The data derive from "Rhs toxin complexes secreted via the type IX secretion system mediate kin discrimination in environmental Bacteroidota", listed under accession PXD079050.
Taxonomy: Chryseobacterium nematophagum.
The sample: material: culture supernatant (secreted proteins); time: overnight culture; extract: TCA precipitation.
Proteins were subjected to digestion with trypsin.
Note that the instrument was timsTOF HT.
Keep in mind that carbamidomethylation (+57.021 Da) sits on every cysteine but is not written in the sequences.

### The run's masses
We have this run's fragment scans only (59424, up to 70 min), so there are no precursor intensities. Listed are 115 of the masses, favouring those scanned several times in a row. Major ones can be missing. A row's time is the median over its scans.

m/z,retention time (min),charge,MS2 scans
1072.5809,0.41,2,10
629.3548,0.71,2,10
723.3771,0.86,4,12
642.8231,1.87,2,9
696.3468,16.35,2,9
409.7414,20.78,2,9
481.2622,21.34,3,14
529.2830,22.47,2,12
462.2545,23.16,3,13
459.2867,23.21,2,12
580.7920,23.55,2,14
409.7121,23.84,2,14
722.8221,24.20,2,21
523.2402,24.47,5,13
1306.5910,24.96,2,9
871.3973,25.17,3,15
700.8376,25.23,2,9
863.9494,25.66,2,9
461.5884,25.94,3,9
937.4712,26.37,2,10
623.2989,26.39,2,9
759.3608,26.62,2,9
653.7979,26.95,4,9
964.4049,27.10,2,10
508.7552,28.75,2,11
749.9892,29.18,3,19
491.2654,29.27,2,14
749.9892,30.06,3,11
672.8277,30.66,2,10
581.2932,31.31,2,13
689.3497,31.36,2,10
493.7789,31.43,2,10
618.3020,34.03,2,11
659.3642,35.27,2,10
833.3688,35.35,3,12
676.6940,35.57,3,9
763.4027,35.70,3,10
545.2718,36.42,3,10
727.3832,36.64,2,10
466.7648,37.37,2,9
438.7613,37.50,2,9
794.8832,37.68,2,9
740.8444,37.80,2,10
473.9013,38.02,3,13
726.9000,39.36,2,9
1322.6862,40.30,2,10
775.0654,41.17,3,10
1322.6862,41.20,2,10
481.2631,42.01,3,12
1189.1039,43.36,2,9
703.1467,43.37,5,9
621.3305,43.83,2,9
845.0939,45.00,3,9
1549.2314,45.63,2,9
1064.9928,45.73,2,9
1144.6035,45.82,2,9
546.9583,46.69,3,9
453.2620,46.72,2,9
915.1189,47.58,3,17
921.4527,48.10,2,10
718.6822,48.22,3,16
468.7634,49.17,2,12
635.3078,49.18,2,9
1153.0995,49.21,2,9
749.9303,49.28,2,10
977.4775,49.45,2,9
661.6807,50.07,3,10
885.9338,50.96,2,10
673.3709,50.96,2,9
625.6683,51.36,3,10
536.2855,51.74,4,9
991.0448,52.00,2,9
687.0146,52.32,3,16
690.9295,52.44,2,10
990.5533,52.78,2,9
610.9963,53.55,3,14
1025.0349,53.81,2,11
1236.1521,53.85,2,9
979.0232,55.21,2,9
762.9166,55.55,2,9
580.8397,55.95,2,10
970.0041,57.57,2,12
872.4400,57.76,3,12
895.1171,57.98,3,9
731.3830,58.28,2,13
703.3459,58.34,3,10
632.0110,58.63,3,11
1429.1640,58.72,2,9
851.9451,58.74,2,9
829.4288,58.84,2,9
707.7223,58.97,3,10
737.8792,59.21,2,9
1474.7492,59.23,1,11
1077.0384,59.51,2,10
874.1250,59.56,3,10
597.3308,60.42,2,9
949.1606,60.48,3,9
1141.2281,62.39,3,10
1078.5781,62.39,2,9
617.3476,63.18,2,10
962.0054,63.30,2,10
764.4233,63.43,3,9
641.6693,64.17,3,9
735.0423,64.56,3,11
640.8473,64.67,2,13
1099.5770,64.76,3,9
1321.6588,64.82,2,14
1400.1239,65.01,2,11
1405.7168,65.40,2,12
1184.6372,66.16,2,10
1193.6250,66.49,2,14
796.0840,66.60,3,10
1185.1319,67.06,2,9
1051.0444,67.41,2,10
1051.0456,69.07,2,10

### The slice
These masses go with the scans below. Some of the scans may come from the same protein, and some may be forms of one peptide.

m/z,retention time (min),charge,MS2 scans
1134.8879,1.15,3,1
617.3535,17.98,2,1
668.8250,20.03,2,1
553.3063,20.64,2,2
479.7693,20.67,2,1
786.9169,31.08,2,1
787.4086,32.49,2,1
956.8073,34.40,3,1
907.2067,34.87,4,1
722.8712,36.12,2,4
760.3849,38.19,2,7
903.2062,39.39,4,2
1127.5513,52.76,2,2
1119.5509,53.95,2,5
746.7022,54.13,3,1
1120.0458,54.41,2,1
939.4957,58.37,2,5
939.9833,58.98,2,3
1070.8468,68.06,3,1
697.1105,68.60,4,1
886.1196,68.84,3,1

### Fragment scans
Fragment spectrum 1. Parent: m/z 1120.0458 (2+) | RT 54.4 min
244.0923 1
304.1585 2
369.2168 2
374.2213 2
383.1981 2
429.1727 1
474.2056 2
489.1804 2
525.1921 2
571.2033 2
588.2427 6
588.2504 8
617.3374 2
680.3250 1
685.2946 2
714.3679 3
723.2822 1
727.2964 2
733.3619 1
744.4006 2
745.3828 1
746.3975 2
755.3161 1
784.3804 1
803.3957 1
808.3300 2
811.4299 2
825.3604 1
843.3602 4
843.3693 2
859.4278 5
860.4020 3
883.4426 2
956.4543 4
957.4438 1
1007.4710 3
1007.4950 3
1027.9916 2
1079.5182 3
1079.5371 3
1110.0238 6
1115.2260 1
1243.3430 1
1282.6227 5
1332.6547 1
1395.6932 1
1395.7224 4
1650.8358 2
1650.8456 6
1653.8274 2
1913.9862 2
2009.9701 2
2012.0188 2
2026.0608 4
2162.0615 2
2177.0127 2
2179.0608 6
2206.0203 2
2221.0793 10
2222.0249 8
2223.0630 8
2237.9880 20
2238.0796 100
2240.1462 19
Leading candidate: MVNENPSALYLFDQELAQR with an M+1 precursor
Confidence: probable, 90%
Interpreted peaks:
374.2213 → y3
474.2056 → b4
588.2427 → b5
685.2946 → b6
744.4006 → y6
755.3161 → b7-NH3
825.3604 → b8-H2O
843.3693 → b8
859.4278 → y7
956.4543 → b9
1282.6227 → y10
1395.7224 → y11
1650.8456 → y14
2238.0796 → parent

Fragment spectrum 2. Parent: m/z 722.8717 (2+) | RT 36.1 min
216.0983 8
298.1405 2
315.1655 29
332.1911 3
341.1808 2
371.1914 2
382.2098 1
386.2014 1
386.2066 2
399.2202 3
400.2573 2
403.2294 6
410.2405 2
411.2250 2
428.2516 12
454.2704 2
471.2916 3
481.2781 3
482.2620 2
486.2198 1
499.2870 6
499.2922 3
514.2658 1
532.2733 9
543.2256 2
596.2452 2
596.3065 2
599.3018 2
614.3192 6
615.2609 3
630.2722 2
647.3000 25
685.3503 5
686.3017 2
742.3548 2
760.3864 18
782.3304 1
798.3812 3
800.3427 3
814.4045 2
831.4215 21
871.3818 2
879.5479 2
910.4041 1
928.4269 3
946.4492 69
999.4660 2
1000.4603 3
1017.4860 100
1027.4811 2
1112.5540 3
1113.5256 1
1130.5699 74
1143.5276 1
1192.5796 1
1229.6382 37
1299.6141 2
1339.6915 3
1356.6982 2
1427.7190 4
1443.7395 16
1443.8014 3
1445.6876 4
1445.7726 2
Leading candidate: SQVLADALDEANAK
Confidence: confident, 99%
Interpreted peaks:
216.0983 → b2
298.1405 → b3-NH3
315.1655 → b3
332.1911 → y3
371.1914 → int(LADA)
386.2014 → y4-NH3
400.2573 → a4
403.2294 → y4
410.2405 → b4-H2O
411.2250 → b4-NH3
428.2516 → b4
471.2916 → a5
481.2781 → b5-H2O
482.2620 → b5-NH3
499.2870 → b5
514.2658 → y5-H2O
532.2733 → y5
596.3065 → b6-H2O
614.3192 → b6
630.2722 → y6-NH3
647.3000 → y6
685.3503 → b7
760.3864 → y7
814.4045 → y8-NH3
831.4215 → y8
928.4269 → y9-H2O
946.4492 → y9
999.4660 → y10-H2O
1000.4603 → y10-NH3
1017.4860 → y10
1112.5540 → y11-H2O
1130.5699 → y11
1229.6382 → y12
1339.6915 → y13-H2O

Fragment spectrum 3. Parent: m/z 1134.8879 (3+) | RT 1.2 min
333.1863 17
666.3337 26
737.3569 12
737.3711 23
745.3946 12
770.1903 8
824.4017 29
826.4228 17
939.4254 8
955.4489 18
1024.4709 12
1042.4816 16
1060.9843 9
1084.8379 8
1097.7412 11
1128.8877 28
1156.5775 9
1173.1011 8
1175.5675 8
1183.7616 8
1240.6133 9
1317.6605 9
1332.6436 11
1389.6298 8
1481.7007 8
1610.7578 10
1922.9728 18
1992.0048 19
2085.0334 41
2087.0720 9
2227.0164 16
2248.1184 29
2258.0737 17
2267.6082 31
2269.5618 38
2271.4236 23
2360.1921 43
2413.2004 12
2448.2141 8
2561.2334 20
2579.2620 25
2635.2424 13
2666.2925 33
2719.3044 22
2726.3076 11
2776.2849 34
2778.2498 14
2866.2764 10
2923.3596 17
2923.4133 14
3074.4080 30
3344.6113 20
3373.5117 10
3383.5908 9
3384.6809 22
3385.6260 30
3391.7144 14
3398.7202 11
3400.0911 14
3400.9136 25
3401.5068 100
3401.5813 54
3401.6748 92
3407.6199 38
Leading candidate: IAQLINEQIAHEQYAAQYYLSMSAWFSAR
Confidence: probable, 90%
Interpreted peaks:
333.1863 → y3
666.3337 → y5
737.3711 → y6
824.4017 → y7
826.4228 → b14^2
955.4489 → y8
1024.4709 → y9-H2O
1042.4816 → y9
1128.8877 → parent-H2O^3
1481.7007 → y12
2085.0334 → b18
2248.1184 → b19
2448.2141 → b21
2561.2334 → b22-H2O
2579.2620 → b22
2666.2925 → b23
2719.3044 → b24-H2O
2923.4133 → b25

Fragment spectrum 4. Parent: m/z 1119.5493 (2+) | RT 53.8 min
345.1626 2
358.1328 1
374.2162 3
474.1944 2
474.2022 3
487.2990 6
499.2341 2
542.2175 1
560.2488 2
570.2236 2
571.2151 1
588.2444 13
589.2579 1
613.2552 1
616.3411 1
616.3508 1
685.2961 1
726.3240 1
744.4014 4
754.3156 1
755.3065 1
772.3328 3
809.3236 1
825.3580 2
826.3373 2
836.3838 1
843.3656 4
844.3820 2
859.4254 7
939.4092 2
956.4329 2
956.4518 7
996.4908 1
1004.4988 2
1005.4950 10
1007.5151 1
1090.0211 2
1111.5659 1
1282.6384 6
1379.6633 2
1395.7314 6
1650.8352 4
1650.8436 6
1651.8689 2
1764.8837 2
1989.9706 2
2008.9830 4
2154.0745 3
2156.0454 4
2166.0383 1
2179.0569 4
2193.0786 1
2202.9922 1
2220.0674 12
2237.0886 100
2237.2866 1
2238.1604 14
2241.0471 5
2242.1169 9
Leading candidate: MVNENPSALYLFDQELAQR
Confidence: confident, 99%
Interpreted peaks:
345.1626 → b3
358.1328 → int(NEN)
374.2162 → y3
474.2022 → b4
487.2990 → y4
560.2488 → a5
571.2151 → b5-NH3
588.2444 → b5
616.3411 → y5
685.2961 → b6
744.4014 → y6
754.3156 → b7-H2O
755.3065 → b7-NH3
772.3328 → b7
825.3580 → b8-H2O
826.3373 → b8-NH3
843.3656 → b8
859.4254 → y7
956.4518 → b9
1004.4988 → y17^2
1282.6384 → y10
1379.6633 → b12
1395.7314 → y11
1650.8436 → y14
1764.8837 → y15
1989.9706 → y17-H2O

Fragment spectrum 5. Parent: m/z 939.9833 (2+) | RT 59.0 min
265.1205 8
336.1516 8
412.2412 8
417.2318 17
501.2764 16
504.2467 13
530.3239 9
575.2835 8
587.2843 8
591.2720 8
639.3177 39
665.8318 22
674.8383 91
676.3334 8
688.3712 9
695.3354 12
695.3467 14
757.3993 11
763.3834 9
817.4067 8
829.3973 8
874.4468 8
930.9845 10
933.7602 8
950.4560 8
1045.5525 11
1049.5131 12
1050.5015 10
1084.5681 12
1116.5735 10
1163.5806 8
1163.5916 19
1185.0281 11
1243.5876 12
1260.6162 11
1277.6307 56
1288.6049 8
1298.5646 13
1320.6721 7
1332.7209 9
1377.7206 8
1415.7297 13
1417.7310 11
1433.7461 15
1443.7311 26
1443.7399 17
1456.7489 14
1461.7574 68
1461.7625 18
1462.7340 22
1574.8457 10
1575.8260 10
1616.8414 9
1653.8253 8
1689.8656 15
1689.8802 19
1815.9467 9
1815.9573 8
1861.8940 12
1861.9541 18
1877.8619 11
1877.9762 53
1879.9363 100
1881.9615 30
Leading candidate: TYAAMRPSATLNAIIDGI with an M+1 precursor
Confidence: possible, 40%
Alternatives: something else (possible, 60%)
Interpreted peaks:
265.1205 → b2
336.1516 → b3
417.2318 → y4
530.3239 → y5
639.3177 → b12^2
665.8318 → b13-H2O^2
674.8383 → b13^2
676.3334 → b6-H2O
930.9845 → parent-NH3^2
1050.5015 → b10
1163.5916 → b11
1260.6162 → b12-NH3
1277.6307 → b12
1443.7399 → b14-H2O
1461.7574 → b14
1574.8457 → b15
1689.8656 → b16
1877.9762 → parent

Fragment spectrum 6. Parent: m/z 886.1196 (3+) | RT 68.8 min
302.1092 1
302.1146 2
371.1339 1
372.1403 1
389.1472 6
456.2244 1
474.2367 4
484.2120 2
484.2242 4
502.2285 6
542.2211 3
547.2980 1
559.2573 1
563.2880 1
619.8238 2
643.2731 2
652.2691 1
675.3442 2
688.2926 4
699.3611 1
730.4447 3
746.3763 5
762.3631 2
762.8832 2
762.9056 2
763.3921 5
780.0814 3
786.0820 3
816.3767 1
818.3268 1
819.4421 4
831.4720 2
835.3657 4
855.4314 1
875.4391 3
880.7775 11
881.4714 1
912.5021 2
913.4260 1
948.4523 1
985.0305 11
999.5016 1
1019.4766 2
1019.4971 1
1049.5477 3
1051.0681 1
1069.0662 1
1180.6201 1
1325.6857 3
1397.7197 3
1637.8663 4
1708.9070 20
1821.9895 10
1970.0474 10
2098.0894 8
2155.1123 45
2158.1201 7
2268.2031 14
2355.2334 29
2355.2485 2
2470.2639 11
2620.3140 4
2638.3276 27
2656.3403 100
Leading candidate: WDSLGEFLALQASLEHLAQTQGNK
Confidence: confident, 99%
Interpreted peaks:
302.1146 → b2
371.1339 → b3-H2O
389.1472 → b3
474.2367 → a4
484.2242 → b4-H2O
502.2285 → b4
559.2573 → b5
563.2880 → y10^2
619.8238 → y11^2
675.3442 → y6
688.2926 → b6
746.3763 → y7
762.8832 → y14^2
819.4421 → y15^2
835.3657 → b7
948.4523 → b8
985.0305 → y18^2
1019.4766 → b9
1049.5477 → y19^2
1069.0662 → y20-H2O^2
1325.6857 → y12
1637.8663 → y15
1708.9070 → y16
1821.9895 → y17
2098.0894 → y19
2155.1123 → y20
2268.2031 → y21
2355.2334 → y22
2470.2639 → y23
2656.3403 → parent

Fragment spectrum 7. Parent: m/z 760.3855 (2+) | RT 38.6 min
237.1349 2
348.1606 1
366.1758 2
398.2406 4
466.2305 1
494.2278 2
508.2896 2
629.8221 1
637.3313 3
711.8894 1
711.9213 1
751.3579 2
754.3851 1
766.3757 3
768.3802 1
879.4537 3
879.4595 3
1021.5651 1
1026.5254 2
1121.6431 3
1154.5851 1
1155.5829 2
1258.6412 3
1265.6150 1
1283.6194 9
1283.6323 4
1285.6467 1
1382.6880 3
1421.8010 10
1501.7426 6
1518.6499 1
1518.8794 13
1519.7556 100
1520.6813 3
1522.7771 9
Leading candidate: HVEQFIEEGYLR
Confidence: possible, 45%
Alternatives: HVEQFLEEGYLR (possible, 45%)
These differ only by I and L, which have the same mass.
Interpreted peaks for the leading candidate:
237.1349 → b2
366.1758 → b3
508.2896 → y4
637.3313 → y5
754.3851 → b6
766.3757 → y6
879.4595 → y7
1026.5254 → y8
1154.5851 → y9
1155.5829 → y9 iso1
1265.6150 → y10-H2O
1283.6323 → y10
1382.6880 → y11
1519.7556 → parent

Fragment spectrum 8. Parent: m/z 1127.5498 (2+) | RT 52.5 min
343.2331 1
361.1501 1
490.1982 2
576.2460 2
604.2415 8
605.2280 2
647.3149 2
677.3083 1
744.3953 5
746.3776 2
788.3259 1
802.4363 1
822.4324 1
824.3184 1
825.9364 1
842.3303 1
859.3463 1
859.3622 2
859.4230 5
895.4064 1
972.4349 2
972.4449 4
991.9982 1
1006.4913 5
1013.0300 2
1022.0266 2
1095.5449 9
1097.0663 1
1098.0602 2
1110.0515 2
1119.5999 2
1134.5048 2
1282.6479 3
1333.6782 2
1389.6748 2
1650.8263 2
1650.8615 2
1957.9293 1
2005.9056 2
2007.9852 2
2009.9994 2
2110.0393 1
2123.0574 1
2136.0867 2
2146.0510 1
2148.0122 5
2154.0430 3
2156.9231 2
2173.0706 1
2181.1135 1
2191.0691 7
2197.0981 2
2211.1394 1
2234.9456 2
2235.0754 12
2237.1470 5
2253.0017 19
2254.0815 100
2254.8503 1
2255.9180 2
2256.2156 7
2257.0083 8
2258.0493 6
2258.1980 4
Relative to scan 4, this peptide measures about 16.00 Da heavier. Recurring here: scan 4's y6, y7, y10 and y14. Moved by the same mass: scan 4's b4 to 490.1982, b5 to 604.2415, b7 to 788.3259, b8 to 859.3622, b9 to 972.4449.
Leading candidate: M(+15.99)VNENPSALYLFDQELAQR
Confidence: confident, 99%
Interpreted peaks:
361.1501 → b3
490.1982 → b4
576.2460 → a5
604.2415 → b5
744.3953 → y6
788.3259 → b7
825.9364 → y14^2
842.3303 → b8-NH3
859.3622 → b8
859.4230 → y7
972.4449 → b9
1006.4913 → y8
1095.5449 → parent-CH4SO^2
1119.5999 → y9
1282.6479 → y10
1650.8615 → y14
2007.9852 → y17
2254.0815 → parent

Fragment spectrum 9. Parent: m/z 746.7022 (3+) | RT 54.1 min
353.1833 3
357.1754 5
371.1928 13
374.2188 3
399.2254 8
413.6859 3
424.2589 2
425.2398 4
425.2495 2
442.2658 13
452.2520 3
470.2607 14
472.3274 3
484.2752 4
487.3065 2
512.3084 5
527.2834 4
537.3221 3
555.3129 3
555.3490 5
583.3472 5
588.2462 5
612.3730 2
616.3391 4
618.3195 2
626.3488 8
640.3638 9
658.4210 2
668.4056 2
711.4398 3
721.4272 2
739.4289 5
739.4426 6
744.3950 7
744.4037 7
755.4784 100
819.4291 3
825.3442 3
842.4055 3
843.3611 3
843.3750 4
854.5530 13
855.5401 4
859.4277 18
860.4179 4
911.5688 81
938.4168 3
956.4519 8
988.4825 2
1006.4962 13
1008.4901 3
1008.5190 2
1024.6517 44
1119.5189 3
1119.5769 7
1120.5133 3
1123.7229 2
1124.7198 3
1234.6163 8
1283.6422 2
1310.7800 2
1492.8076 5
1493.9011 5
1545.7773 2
Same neutral mass as scan 4, in a different charge state and at about the same time. Recurring here: that scan's b5, b8, b9, y3, y4, y5, y6 and y7.
Leading candidate: MVNENPSALYLFDQELAQR
Confidence: confident, 99%
Interpreted peaks:
374.2188 → y3
487.3065 → y4
588.2462 → b5
616.3391 → y5
744.4037 → y6
825.3442 → b8-H2O
842.4055 → y7-NH3
843.3611 → b8
859.4277 → y7
956.4519 → b9
988.4825 → y8-H2O
1006.4962 → y8
1119.5189 → b10
1119.5769 → y9
1120.5133 → b10 iso1
Another precursor seems to contribute: LAADVLGVPSVIIAR [z=2] - b4 371.1928, b5 470.2607, y4 472.3274, b6 583.3472, b7 640.3638, y6 658.4210, y7 755.4784, y8 854.5530, y9 911.5688, y10 1024.6517, y11 1123.7229

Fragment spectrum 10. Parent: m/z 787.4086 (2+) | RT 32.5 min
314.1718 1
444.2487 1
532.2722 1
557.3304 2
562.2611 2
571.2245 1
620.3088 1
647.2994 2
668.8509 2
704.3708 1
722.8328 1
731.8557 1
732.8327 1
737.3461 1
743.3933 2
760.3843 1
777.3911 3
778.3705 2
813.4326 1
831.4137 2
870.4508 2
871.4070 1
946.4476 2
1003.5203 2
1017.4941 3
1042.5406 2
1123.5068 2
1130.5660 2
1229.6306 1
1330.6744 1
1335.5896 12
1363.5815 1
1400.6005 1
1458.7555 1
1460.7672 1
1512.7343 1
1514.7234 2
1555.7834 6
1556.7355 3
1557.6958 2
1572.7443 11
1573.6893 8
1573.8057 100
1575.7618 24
Compared with scan 2, this peptide measures about 129.07 Da heavier. Recurring here: scan 2's y5, y6, y7, y8, y9, y10, y11 and y12. Moved by the same mass: that scan's b3 to 444.2487 (b4 here), b4 to 557.3304 (b5 here), b6 to 743.3933 (b7 here).
Leading candidate: KSQ(+0.98)VLADALDEANAK
Confidence: likely, 65%
Alternatives: something else (unlikely, 35%)
Interpreted peaks:
444.2487 → b4
532.2722 → y5
557.3304 → b5
647.2994 → y6
743.3933 → b7
760.3843 → y7
831.4137 → y8
946.4476 → y9
1017.4941 → y10
1042.5406 → b10
1130.5660 → y11
1229.6306 → y12
1573.8057 → parent

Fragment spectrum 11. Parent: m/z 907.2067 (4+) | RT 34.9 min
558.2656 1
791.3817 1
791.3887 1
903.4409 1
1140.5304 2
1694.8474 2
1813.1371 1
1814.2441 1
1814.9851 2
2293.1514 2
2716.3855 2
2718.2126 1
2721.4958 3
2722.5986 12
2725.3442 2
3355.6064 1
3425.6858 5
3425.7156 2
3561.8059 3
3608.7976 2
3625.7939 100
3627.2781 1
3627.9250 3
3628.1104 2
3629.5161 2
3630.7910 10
Leading candidate: SIAANM(+15.99)KENETKINEELIGAQGKPQEIDGYYR
Confidence: possible, 60%
Alternatives: something else (possible, 40%)
Interpreted peaks:
558.2656 → y4
791.3887 → y14^2
1140.5304 → y9
1694.8474 → y15
2293.1514 → y20
3425.6858 → y30
3625.7939 → parent

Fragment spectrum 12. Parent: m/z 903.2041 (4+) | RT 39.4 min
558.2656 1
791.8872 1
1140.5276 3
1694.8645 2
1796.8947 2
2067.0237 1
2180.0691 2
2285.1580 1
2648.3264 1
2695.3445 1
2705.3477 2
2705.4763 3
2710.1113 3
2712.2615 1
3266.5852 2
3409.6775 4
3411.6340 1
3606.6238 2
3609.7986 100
Leading candidate: SIAANMKENETKINEELIGAQGKPQEIDGYYR
Confidence: possible, 60%
Alternatives: something else (possible, 40%)
Interpreted peaks:
558.2656 → y4
1140.5276 → y9
1694.8645 → y15
2180.0691 → y19
2285.1580 → b21
2695.3445 → b25
3409.6775 → y30
3609.7986 → parent

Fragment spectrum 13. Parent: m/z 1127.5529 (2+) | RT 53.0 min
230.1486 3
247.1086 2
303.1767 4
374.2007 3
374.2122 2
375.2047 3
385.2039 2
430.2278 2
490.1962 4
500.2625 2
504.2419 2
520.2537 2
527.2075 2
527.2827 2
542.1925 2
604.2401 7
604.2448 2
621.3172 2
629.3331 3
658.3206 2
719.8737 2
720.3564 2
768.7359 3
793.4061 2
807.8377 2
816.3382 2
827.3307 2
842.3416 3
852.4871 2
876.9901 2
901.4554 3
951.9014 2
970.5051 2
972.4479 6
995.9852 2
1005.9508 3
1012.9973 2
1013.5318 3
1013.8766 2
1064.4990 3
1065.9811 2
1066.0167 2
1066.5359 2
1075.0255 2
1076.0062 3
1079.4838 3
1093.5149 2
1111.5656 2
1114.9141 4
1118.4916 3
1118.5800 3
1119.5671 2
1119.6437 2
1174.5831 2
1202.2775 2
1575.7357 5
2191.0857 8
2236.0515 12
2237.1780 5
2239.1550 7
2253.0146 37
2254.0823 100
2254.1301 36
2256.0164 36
Same precursor as scan 8 and at about the same time. The peaks in common include scan 8's b4, b5 and b9.
Leading candidate: M(+15.99)VNENPSALYLFDQELAQR
Confidence: probable, 90%
Interpreted peaks:
247.1086 → b2
303.1767 → y2
374.2122 → y3
490.1962 → b4
604.2401 → b5
842.3416 → b8-NH3
972.4479 → b9
995.9852 → y17-NH3^2
1118.4916 → b10-NH3
1119.5671 → y9
2254.0823 → parent

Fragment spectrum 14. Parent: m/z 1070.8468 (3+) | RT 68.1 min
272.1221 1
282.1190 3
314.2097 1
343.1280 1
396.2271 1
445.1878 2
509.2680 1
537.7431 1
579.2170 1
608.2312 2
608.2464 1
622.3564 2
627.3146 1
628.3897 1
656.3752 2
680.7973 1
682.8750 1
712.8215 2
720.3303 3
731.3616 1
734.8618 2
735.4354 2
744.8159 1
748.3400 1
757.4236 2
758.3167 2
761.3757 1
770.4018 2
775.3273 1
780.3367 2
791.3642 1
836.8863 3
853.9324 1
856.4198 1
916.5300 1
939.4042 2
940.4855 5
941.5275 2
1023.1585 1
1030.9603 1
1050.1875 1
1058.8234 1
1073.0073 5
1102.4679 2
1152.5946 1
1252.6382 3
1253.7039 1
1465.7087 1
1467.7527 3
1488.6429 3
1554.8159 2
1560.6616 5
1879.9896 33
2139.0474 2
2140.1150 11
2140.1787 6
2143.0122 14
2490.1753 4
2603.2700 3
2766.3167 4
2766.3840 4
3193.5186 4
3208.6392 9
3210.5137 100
Leading candidate: GSHYYLAM(+15.99)YWAEALASQTADTEIAEKFK
Confidence: probable, 90%
Interpreted peaks:
282.1190 → b3
445.1878 → b4
608.2464 → b5
622.3564 → y5
735.4354 → y6
744.8159 → b12^2
761.3757 → y14-NH3^2
780.3367 → b13^2
836.8863 → b14^2
939.4042 → b8
1102.4679 → b9
1252.6382 → y11
1467.7527 → y13
1488.6429 → b12
2490.1753 → y22
2603.2700 → y23
2766.3167 → y24
3210.5137 → parent

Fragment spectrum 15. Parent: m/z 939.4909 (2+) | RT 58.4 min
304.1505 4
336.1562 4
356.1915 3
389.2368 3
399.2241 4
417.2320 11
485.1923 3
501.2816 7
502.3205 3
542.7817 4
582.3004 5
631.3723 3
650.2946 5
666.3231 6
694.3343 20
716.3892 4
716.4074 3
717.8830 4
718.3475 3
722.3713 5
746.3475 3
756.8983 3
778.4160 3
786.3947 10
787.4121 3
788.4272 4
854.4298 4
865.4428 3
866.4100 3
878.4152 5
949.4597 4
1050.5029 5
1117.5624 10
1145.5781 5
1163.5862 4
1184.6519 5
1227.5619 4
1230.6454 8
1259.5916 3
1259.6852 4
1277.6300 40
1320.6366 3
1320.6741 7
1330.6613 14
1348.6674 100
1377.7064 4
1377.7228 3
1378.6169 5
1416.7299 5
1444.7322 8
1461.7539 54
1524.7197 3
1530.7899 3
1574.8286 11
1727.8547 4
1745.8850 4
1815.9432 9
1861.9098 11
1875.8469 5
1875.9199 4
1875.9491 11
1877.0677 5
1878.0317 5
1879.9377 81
Leading candidate: TYAAMRPSATLNAIIDGI
Confidence: confident, 99%
Interpreted peaks:
304.1505 → y3
336.1562 → b3
399.2241 → y4-H2O
417.2320 → y4
582.3004 → b11^2
666.3231 → b13-NH3^2
694.3343 → b6
722.3713 → b14-H2O^2
878.4152 → b8
949.4597 → b9
1050.5029 → b10
1145.5781 → b11-H2O
1163.5862 → b11
1184.6519 → y12
1277.6300 → b12
1320.6741 → a13
1330.6613 → b13-H2O
1348.6674 → b13
1444.7322 → b14-NH3
1461.7539 → b14
1574.8286 → b15

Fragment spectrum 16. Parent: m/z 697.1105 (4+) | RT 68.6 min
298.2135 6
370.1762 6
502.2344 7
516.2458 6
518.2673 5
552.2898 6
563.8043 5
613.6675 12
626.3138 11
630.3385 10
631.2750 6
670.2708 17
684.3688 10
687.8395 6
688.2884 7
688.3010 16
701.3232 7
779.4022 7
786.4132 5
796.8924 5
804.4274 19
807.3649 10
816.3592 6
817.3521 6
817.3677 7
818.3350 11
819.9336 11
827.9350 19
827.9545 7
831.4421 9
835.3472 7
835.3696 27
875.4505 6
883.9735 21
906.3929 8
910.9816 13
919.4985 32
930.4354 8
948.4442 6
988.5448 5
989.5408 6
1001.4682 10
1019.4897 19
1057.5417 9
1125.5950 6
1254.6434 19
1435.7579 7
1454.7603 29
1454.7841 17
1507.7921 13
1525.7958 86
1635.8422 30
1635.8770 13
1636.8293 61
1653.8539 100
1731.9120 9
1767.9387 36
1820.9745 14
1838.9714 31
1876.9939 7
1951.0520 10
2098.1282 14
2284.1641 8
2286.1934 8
Compared with scan 6, the neutral mass is about 129.08 Da heavier. Recurring here: scan 6's b4, b6, b7, b8 and b9. Shifted by that mass, divided by the ion's charge: scan 6's y6 to 804.4274 (y7 here), y7 to 875.4505 (y8 here), y11^2 to 684.3688 (y12^2 here), y12 to 1454.7603 (y13 here), y15^2 to 883.9735 (y16^2 here).
Leading candidate: WDSLGEFLALQASLEHLAQ(+0.98)TQGNKK
Confidence: possible, 50%
Alternatives: WDSLGEFLALQASLEHLAQTQ(+0.98)GNKK (unlikely, 25%); WDSLGEFLALQASLEHLAQTQGN(+0.98)KK (unlikely, 20%)
The peaks do not settle the modification site.
Interpreted peaks for the leading candidate:
298.2135 → int(LAL)
502.2344 → b4
670.2708 → b6-H2O
684.3688 → y12^2
688.2884 → b6
786.4132 → y7-H2O
804.4274 → y7
807.3649 → a7
817.3521 → b7-H2O
835.3696 → b7
875.4505 → y8
883.9735 → y16^2
910.9816 → y17-NH3^2
919.4985 → y17^2
930.4354 → b8-H2O
948.4442 → b8
988.5448 → y9
989.5408 → y9 iso1
1001.4682 → b9-H2O
1019.4897 → b9
1125.5950 → y10
1254.6434 → y11
1454.7603 → y13
1507.7921 → y14-H2O
1525.7958 → y14
1635.8422 → y15-H2O
1636.8293 → y15-NH3
1653.8539 → y15
1820.9745 → y17-NH3
1951.0520 → y18
2098.1282 → y19
2284.1641 → y21

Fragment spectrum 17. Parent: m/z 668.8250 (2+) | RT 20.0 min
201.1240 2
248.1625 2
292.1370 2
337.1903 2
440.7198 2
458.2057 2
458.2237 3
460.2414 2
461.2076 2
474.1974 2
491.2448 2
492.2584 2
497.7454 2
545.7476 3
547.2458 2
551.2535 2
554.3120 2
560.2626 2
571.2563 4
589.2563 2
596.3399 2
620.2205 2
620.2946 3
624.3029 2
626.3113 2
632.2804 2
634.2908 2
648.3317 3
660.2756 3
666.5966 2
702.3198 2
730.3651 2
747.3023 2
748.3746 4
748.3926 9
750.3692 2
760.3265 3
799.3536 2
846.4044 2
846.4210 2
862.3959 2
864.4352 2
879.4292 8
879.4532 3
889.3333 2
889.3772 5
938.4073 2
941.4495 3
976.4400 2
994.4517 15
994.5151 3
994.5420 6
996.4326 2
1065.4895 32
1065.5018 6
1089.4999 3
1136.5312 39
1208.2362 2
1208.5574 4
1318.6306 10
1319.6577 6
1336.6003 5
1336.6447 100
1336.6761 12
Leading candidate: SIAAN(+0.98)MKENETK
Confidence: confident, 99%
Interpreted peaks:
201.1240 → b2
248.1625 → y2
458.2237 → b5
491.2448 → y4
560.2626 → y10-NH3^2
571.2563 → b6-H2O
589.2563 → b6
620.2946 → y5
730.3651 → y6-H2O
748.3746 → y6
846.4044 → b8
862.3959 → y7-NH3
879.4292 → y7
976.4400 → y8-H2O
994.4517 → y8
1065.4895 → y9
1089.4999 → b10
1136.5312 → y10
1336.6447 → parent

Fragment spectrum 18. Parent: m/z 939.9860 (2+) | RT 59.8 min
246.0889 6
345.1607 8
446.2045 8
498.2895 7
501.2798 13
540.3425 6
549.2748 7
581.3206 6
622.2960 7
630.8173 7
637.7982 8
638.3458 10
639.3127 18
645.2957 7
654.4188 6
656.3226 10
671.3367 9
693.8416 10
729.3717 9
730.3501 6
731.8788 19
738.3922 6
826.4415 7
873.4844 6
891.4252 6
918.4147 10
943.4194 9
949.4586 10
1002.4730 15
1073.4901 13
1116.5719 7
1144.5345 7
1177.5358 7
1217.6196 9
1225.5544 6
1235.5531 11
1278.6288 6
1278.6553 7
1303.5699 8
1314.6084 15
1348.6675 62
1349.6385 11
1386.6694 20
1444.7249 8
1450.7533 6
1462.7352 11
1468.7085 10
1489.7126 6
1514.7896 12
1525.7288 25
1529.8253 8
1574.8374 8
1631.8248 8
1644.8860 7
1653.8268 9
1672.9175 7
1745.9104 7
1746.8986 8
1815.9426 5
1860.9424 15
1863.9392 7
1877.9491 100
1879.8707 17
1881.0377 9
Leading candidate: TYAAMRPSATLN(+0.98)AIIDGI
Confidence: unlikely, 35%
Alternatives: something else (likely, 65%)
Interpreted peaks:
630.8173 → b12-H2O^2
731.8788 → b14^2
949.4586 → b9
1278.6288 → b12
1349.6385 → b13
1444.7249 → b14-H2O
1462.7352 → b14

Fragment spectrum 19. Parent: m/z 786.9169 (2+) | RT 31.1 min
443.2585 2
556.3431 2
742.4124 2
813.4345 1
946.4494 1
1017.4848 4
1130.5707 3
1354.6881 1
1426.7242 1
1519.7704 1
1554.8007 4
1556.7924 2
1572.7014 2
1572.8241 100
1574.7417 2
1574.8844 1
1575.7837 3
Relative to scan 2, this peptide measures about 128.09 Da heavier. The peaks in common include scan 2's y9, y10 and y11. Moved by the same mass: that scan's b3 to 443.2585 (b4 here), b4 to 556.3431 (b5 here), b6 to 742.4124 (b7 here), b7 to 813.4345 (b8 here).
Leading candidate: KSQVLADALDEANAK
Confidence: probable, 90%
Interpreted peaks:
443.2585 → b4
556.3431 → b5
742.4124 → b7
813.4345 → b8
946.4494 → y9
1017.4848 → y10
1130.5707 → y11
1426.7242 → b14
1572.8241 → parent

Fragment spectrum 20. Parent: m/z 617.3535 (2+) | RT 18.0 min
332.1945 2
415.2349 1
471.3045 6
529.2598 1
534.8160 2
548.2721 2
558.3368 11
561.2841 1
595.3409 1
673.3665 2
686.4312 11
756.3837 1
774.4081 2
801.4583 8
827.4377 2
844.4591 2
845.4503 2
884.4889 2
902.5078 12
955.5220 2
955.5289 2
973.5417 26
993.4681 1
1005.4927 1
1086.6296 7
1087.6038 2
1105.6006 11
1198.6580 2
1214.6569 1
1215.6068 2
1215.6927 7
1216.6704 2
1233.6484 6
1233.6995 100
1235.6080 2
Leading candidate: FLATDKSPARK
Confidence: confident, 99%
Interpreted peaks:
332.1945 → b3
415.2349 → b4-H2O
471.3045 → y4
534.8160 → y10-H2O^2
548.2721 → b5
558.3368 → y5
686.4312 → y6
801.4583 → y7
884.4889 → y8-H2O
902.5078 → y8
955.5289 → y9-H2O
973.5417 → y9
1086.6296 → y10
1233.6995 → parent

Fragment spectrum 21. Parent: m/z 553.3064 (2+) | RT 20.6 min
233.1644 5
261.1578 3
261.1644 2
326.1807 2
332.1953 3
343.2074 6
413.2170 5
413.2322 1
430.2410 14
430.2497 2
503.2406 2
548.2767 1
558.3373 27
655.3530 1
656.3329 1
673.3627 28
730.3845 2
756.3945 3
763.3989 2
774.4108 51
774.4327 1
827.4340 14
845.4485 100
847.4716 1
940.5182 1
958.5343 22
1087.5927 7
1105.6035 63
Relative to scan 20, the neutral mass is about 128.09 Da lighter. The peaks in common include that scan's b3 and b5. Moved by the same mass: scan 20's y4 to 343.2074 (y3 here), y5 to 430.2410 (y4 here), y6 to 558.3373 (y5 here), y7 to 673.3627 (y6 here), y8 to 774.4108 (y7 here).
Leading candidate: FLATDKSPAR
Confidence: confident, 99%
Interpreted peaks:
233.1644 → a2
261.1578 → b2
326.1807 → y3-NH3
332.1953 → b3
343.2074 → y3
413.2170 → y4-NH3
430.2410 → y4
548.2767 → b5
558.3373 → y5
655.3530 → y6-H2O
656.3329 → y6-NH3
673.3627 → y6
756.3945 → y7-H2O
763.3989 → b7
774.4108 → y7
827.4340 → y8-H2O
845.4485 → y8
940.5182 → y9-H2O
958.5343 → y9
1105.6035 → parent

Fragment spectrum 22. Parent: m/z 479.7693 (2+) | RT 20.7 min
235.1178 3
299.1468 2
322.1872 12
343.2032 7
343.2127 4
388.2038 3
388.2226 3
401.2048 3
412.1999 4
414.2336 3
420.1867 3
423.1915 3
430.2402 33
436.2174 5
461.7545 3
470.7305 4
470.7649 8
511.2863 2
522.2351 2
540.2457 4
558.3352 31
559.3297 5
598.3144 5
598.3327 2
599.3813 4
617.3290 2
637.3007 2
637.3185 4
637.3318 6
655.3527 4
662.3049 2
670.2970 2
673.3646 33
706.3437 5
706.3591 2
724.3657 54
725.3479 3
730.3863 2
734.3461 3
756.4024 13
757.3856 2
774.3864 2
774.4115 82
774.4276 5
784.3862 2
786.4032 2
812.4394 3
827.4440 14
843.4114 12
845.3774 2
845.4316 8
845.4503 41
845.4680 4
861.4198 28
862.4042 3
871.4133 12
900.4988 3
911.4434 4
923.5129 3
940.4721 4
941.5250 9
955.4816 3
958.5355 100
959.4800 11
Relative to scan 21, the neutral mass is about 147.07 Da lighter. The peaks in common include scan 21's y3, y4, y5, y6, y7 and y8. Moved by the same mass: that scan's b5 to 401.2048 (b4 here).
Leading candidate: LATDKSPAR
Confidence: confident, 99%
Interpreted peaks:
343.2127 → y3
401.2048 → b4
430.2402 → y4
470.7649 → parent-H2O^2
511.2863 → b5-H2O
558.3352 → y5
598.3144 → b6-H2O
655.3527 → y6-H2O
673.3646 → y6
756.4024 → y7-H2O
757.3856 → y7-NH3
774.4115 → y7
827.4440 → y8-H2O
845.4503 → y8
958.5355 → parent

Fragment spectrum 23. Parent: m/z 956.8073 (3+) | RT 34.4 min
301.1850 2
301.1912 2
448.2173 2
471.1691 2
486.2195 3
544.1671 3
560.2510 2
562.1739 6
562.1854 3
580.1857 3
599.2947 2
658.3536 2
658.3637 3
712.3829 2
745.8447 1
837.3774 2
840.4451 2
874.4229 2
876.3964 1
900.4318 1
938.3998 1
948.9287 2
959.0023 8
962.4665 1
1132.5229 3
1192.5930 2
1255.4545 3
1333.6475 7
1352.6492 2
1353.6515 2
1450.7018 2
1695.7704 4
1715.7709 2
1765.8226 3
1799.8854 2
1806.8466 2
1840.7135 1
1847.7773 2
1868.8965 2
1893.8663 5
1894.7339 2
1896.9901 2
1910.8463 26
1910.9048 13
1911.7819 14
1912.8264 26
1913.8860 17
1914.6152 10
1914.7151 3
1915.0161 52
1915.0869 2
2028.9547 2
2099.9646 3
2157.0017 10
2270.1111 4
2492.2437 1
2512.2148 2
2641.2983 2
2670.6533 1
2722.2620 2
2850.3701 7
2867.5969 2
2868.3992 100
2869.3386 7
Leading candidate: INEELIGAQGKPQ(+0.98)EIDGYYRTDETK
Confidence: likely, 75%
Alternatives: something else (unlikely, 25%)
Interpreted peaks:
448.2173 → y7-NH3^2
486.2195 → b4
599.2947 → b5
712.3829 → b6
840.4451 → b8
1132.5229 → y9
1352.6492 → b24-H2O^2
1715.7709 → y14
2028.9547 → y17
2099.9646 → y18
2157.0017 → y19
2270.1111 → y20
2492.2437 → b22
2512.2148 → y22
2641.2983 → y23
2722.2620 → b24
2868.3992 → parent

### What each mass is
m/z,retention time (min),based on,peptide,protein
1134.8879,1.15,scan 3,IAQLINEQIAHEQYAAQYYLSMSAWFSAR,Ferritin (A0A3M7LD18)
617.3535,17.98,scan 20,FLATDKSPARK,Isocitrate dehydrogenase [NADP] (A0A3M7LB53)
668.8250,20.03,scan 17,SIAAN(+0.98)MKENETK,Isocitrate dehydrogenase [NADP] (A0A3M7LB53)
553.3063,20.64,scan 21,FLATDKSPAR,Isocitrate dehydrogenase [NADP] (A0A3M7LB53)
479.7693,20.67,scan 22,LATDKSPAR,Isocitrate dehydrogenase [NADP] (A0A3M7LB53)
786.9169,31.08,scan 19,KSQVLADALDEANAK,Isocitrate dehydrogenase [NADP] (A0A3M7LB53)
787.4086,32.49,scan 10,KSQ(+0.98)VLADALDEANAK (uncertain),"Isocitrate dehydrogenase [NADP] (A0A3M7LB53), if the peptide is right"
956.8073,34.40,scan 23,INEELIGAQGKPQ(+0.98)EIDGYYRTDETK (uncertain),"Isocitrate dehydrogenase [NADP] (A0A3M7LB53), if the peptide is right"
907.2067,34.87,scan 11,SIAANM(+15.99)KENETKINEELIGAQGKPQEIDGYYR (uncertain),"Isocitrate dehydrogenase [NADP] (A0A3M7LB53), if the peptide is right"
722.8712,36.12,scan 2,SQVLADALDEANAK,Isocitrate dehydrogenase [NADP] (A0A3M7LB53)
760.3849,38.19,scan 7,HVEQFIEEGYLR (I or L uncertain),Isocitrate dehydrogenase [NADP] (A0A3M7LB53)
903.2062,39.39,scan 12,SIAANMKENETKINEELIGAQGKPQEIDGYYR (uncertain),"Isocitrate dehydrogenase [NADP] (A0A3M7LB53), if the peptide is right"
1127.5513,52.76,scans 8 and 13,M(+15.99)VNENPSALYLFDQELAQR,Ferritin (A0A3M7LD18)
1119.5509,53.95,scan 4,MVNENPSALYLFDQELAQR,Ferritin (A0A3M7LD18)
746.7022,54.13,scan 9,MVNENPSALYLFDQELAQR,Ferritin (A0A3M7LD18)
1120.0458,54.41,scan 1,MVNENPSALYLFDQELAQR with an M+1 precursor,Ferritin (A0A3M7LD18)
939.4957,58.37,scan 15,TYAAMRPSATLNAIIDGI,Isocitrate dehydrogenase [NADP] (A0A3M7LB53)
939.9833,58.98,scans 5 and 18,TYAAMRPSATLNAIIDGI with an M+1 precursor (only a guess),"Isocitrate dehydrogenase [NADP] (A0A3M7LB53), if the peptide is right"
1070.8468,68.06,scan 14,GSHYYLAM(+15.99)YWAEALASQTADTEIAEKFK,Isocitrate dehydrogenase [NADP] (A0A3M7LB53)
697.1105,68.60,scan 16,WDSLGEFLALQASLEHLAQ(+0.98)TQGNKK (site uncertain),Isocitrate dehydrogenase [NADP] (A0A3M7LB53)
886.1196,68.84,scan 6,WDSLGEFLALQASLEHLAQTQGNK,Isocitrate dehydrogenase [NADP] (A0A3M7LB53)

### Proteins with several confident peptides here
- Scans 1, 3, 4, 8, 9 and 13: 2 peptides of Ferritin (D1631_01025, A0A3M7LD18). These scans cover residues 6-34 and 143-161 of its 169 residues.
- Scans 2, 6, 7, 14, 15, 16, 17, 19, 20, 21 and 22: 11 peptides of Isocitrate dehydrogenase [NADP] (D1632_09180, A0A3M7LB53). These scans cover residues 588-649, 657-696 and 722-739 of its 739 residues. Scans 5, 10, 11, 12, 18 and 23 may belong here too.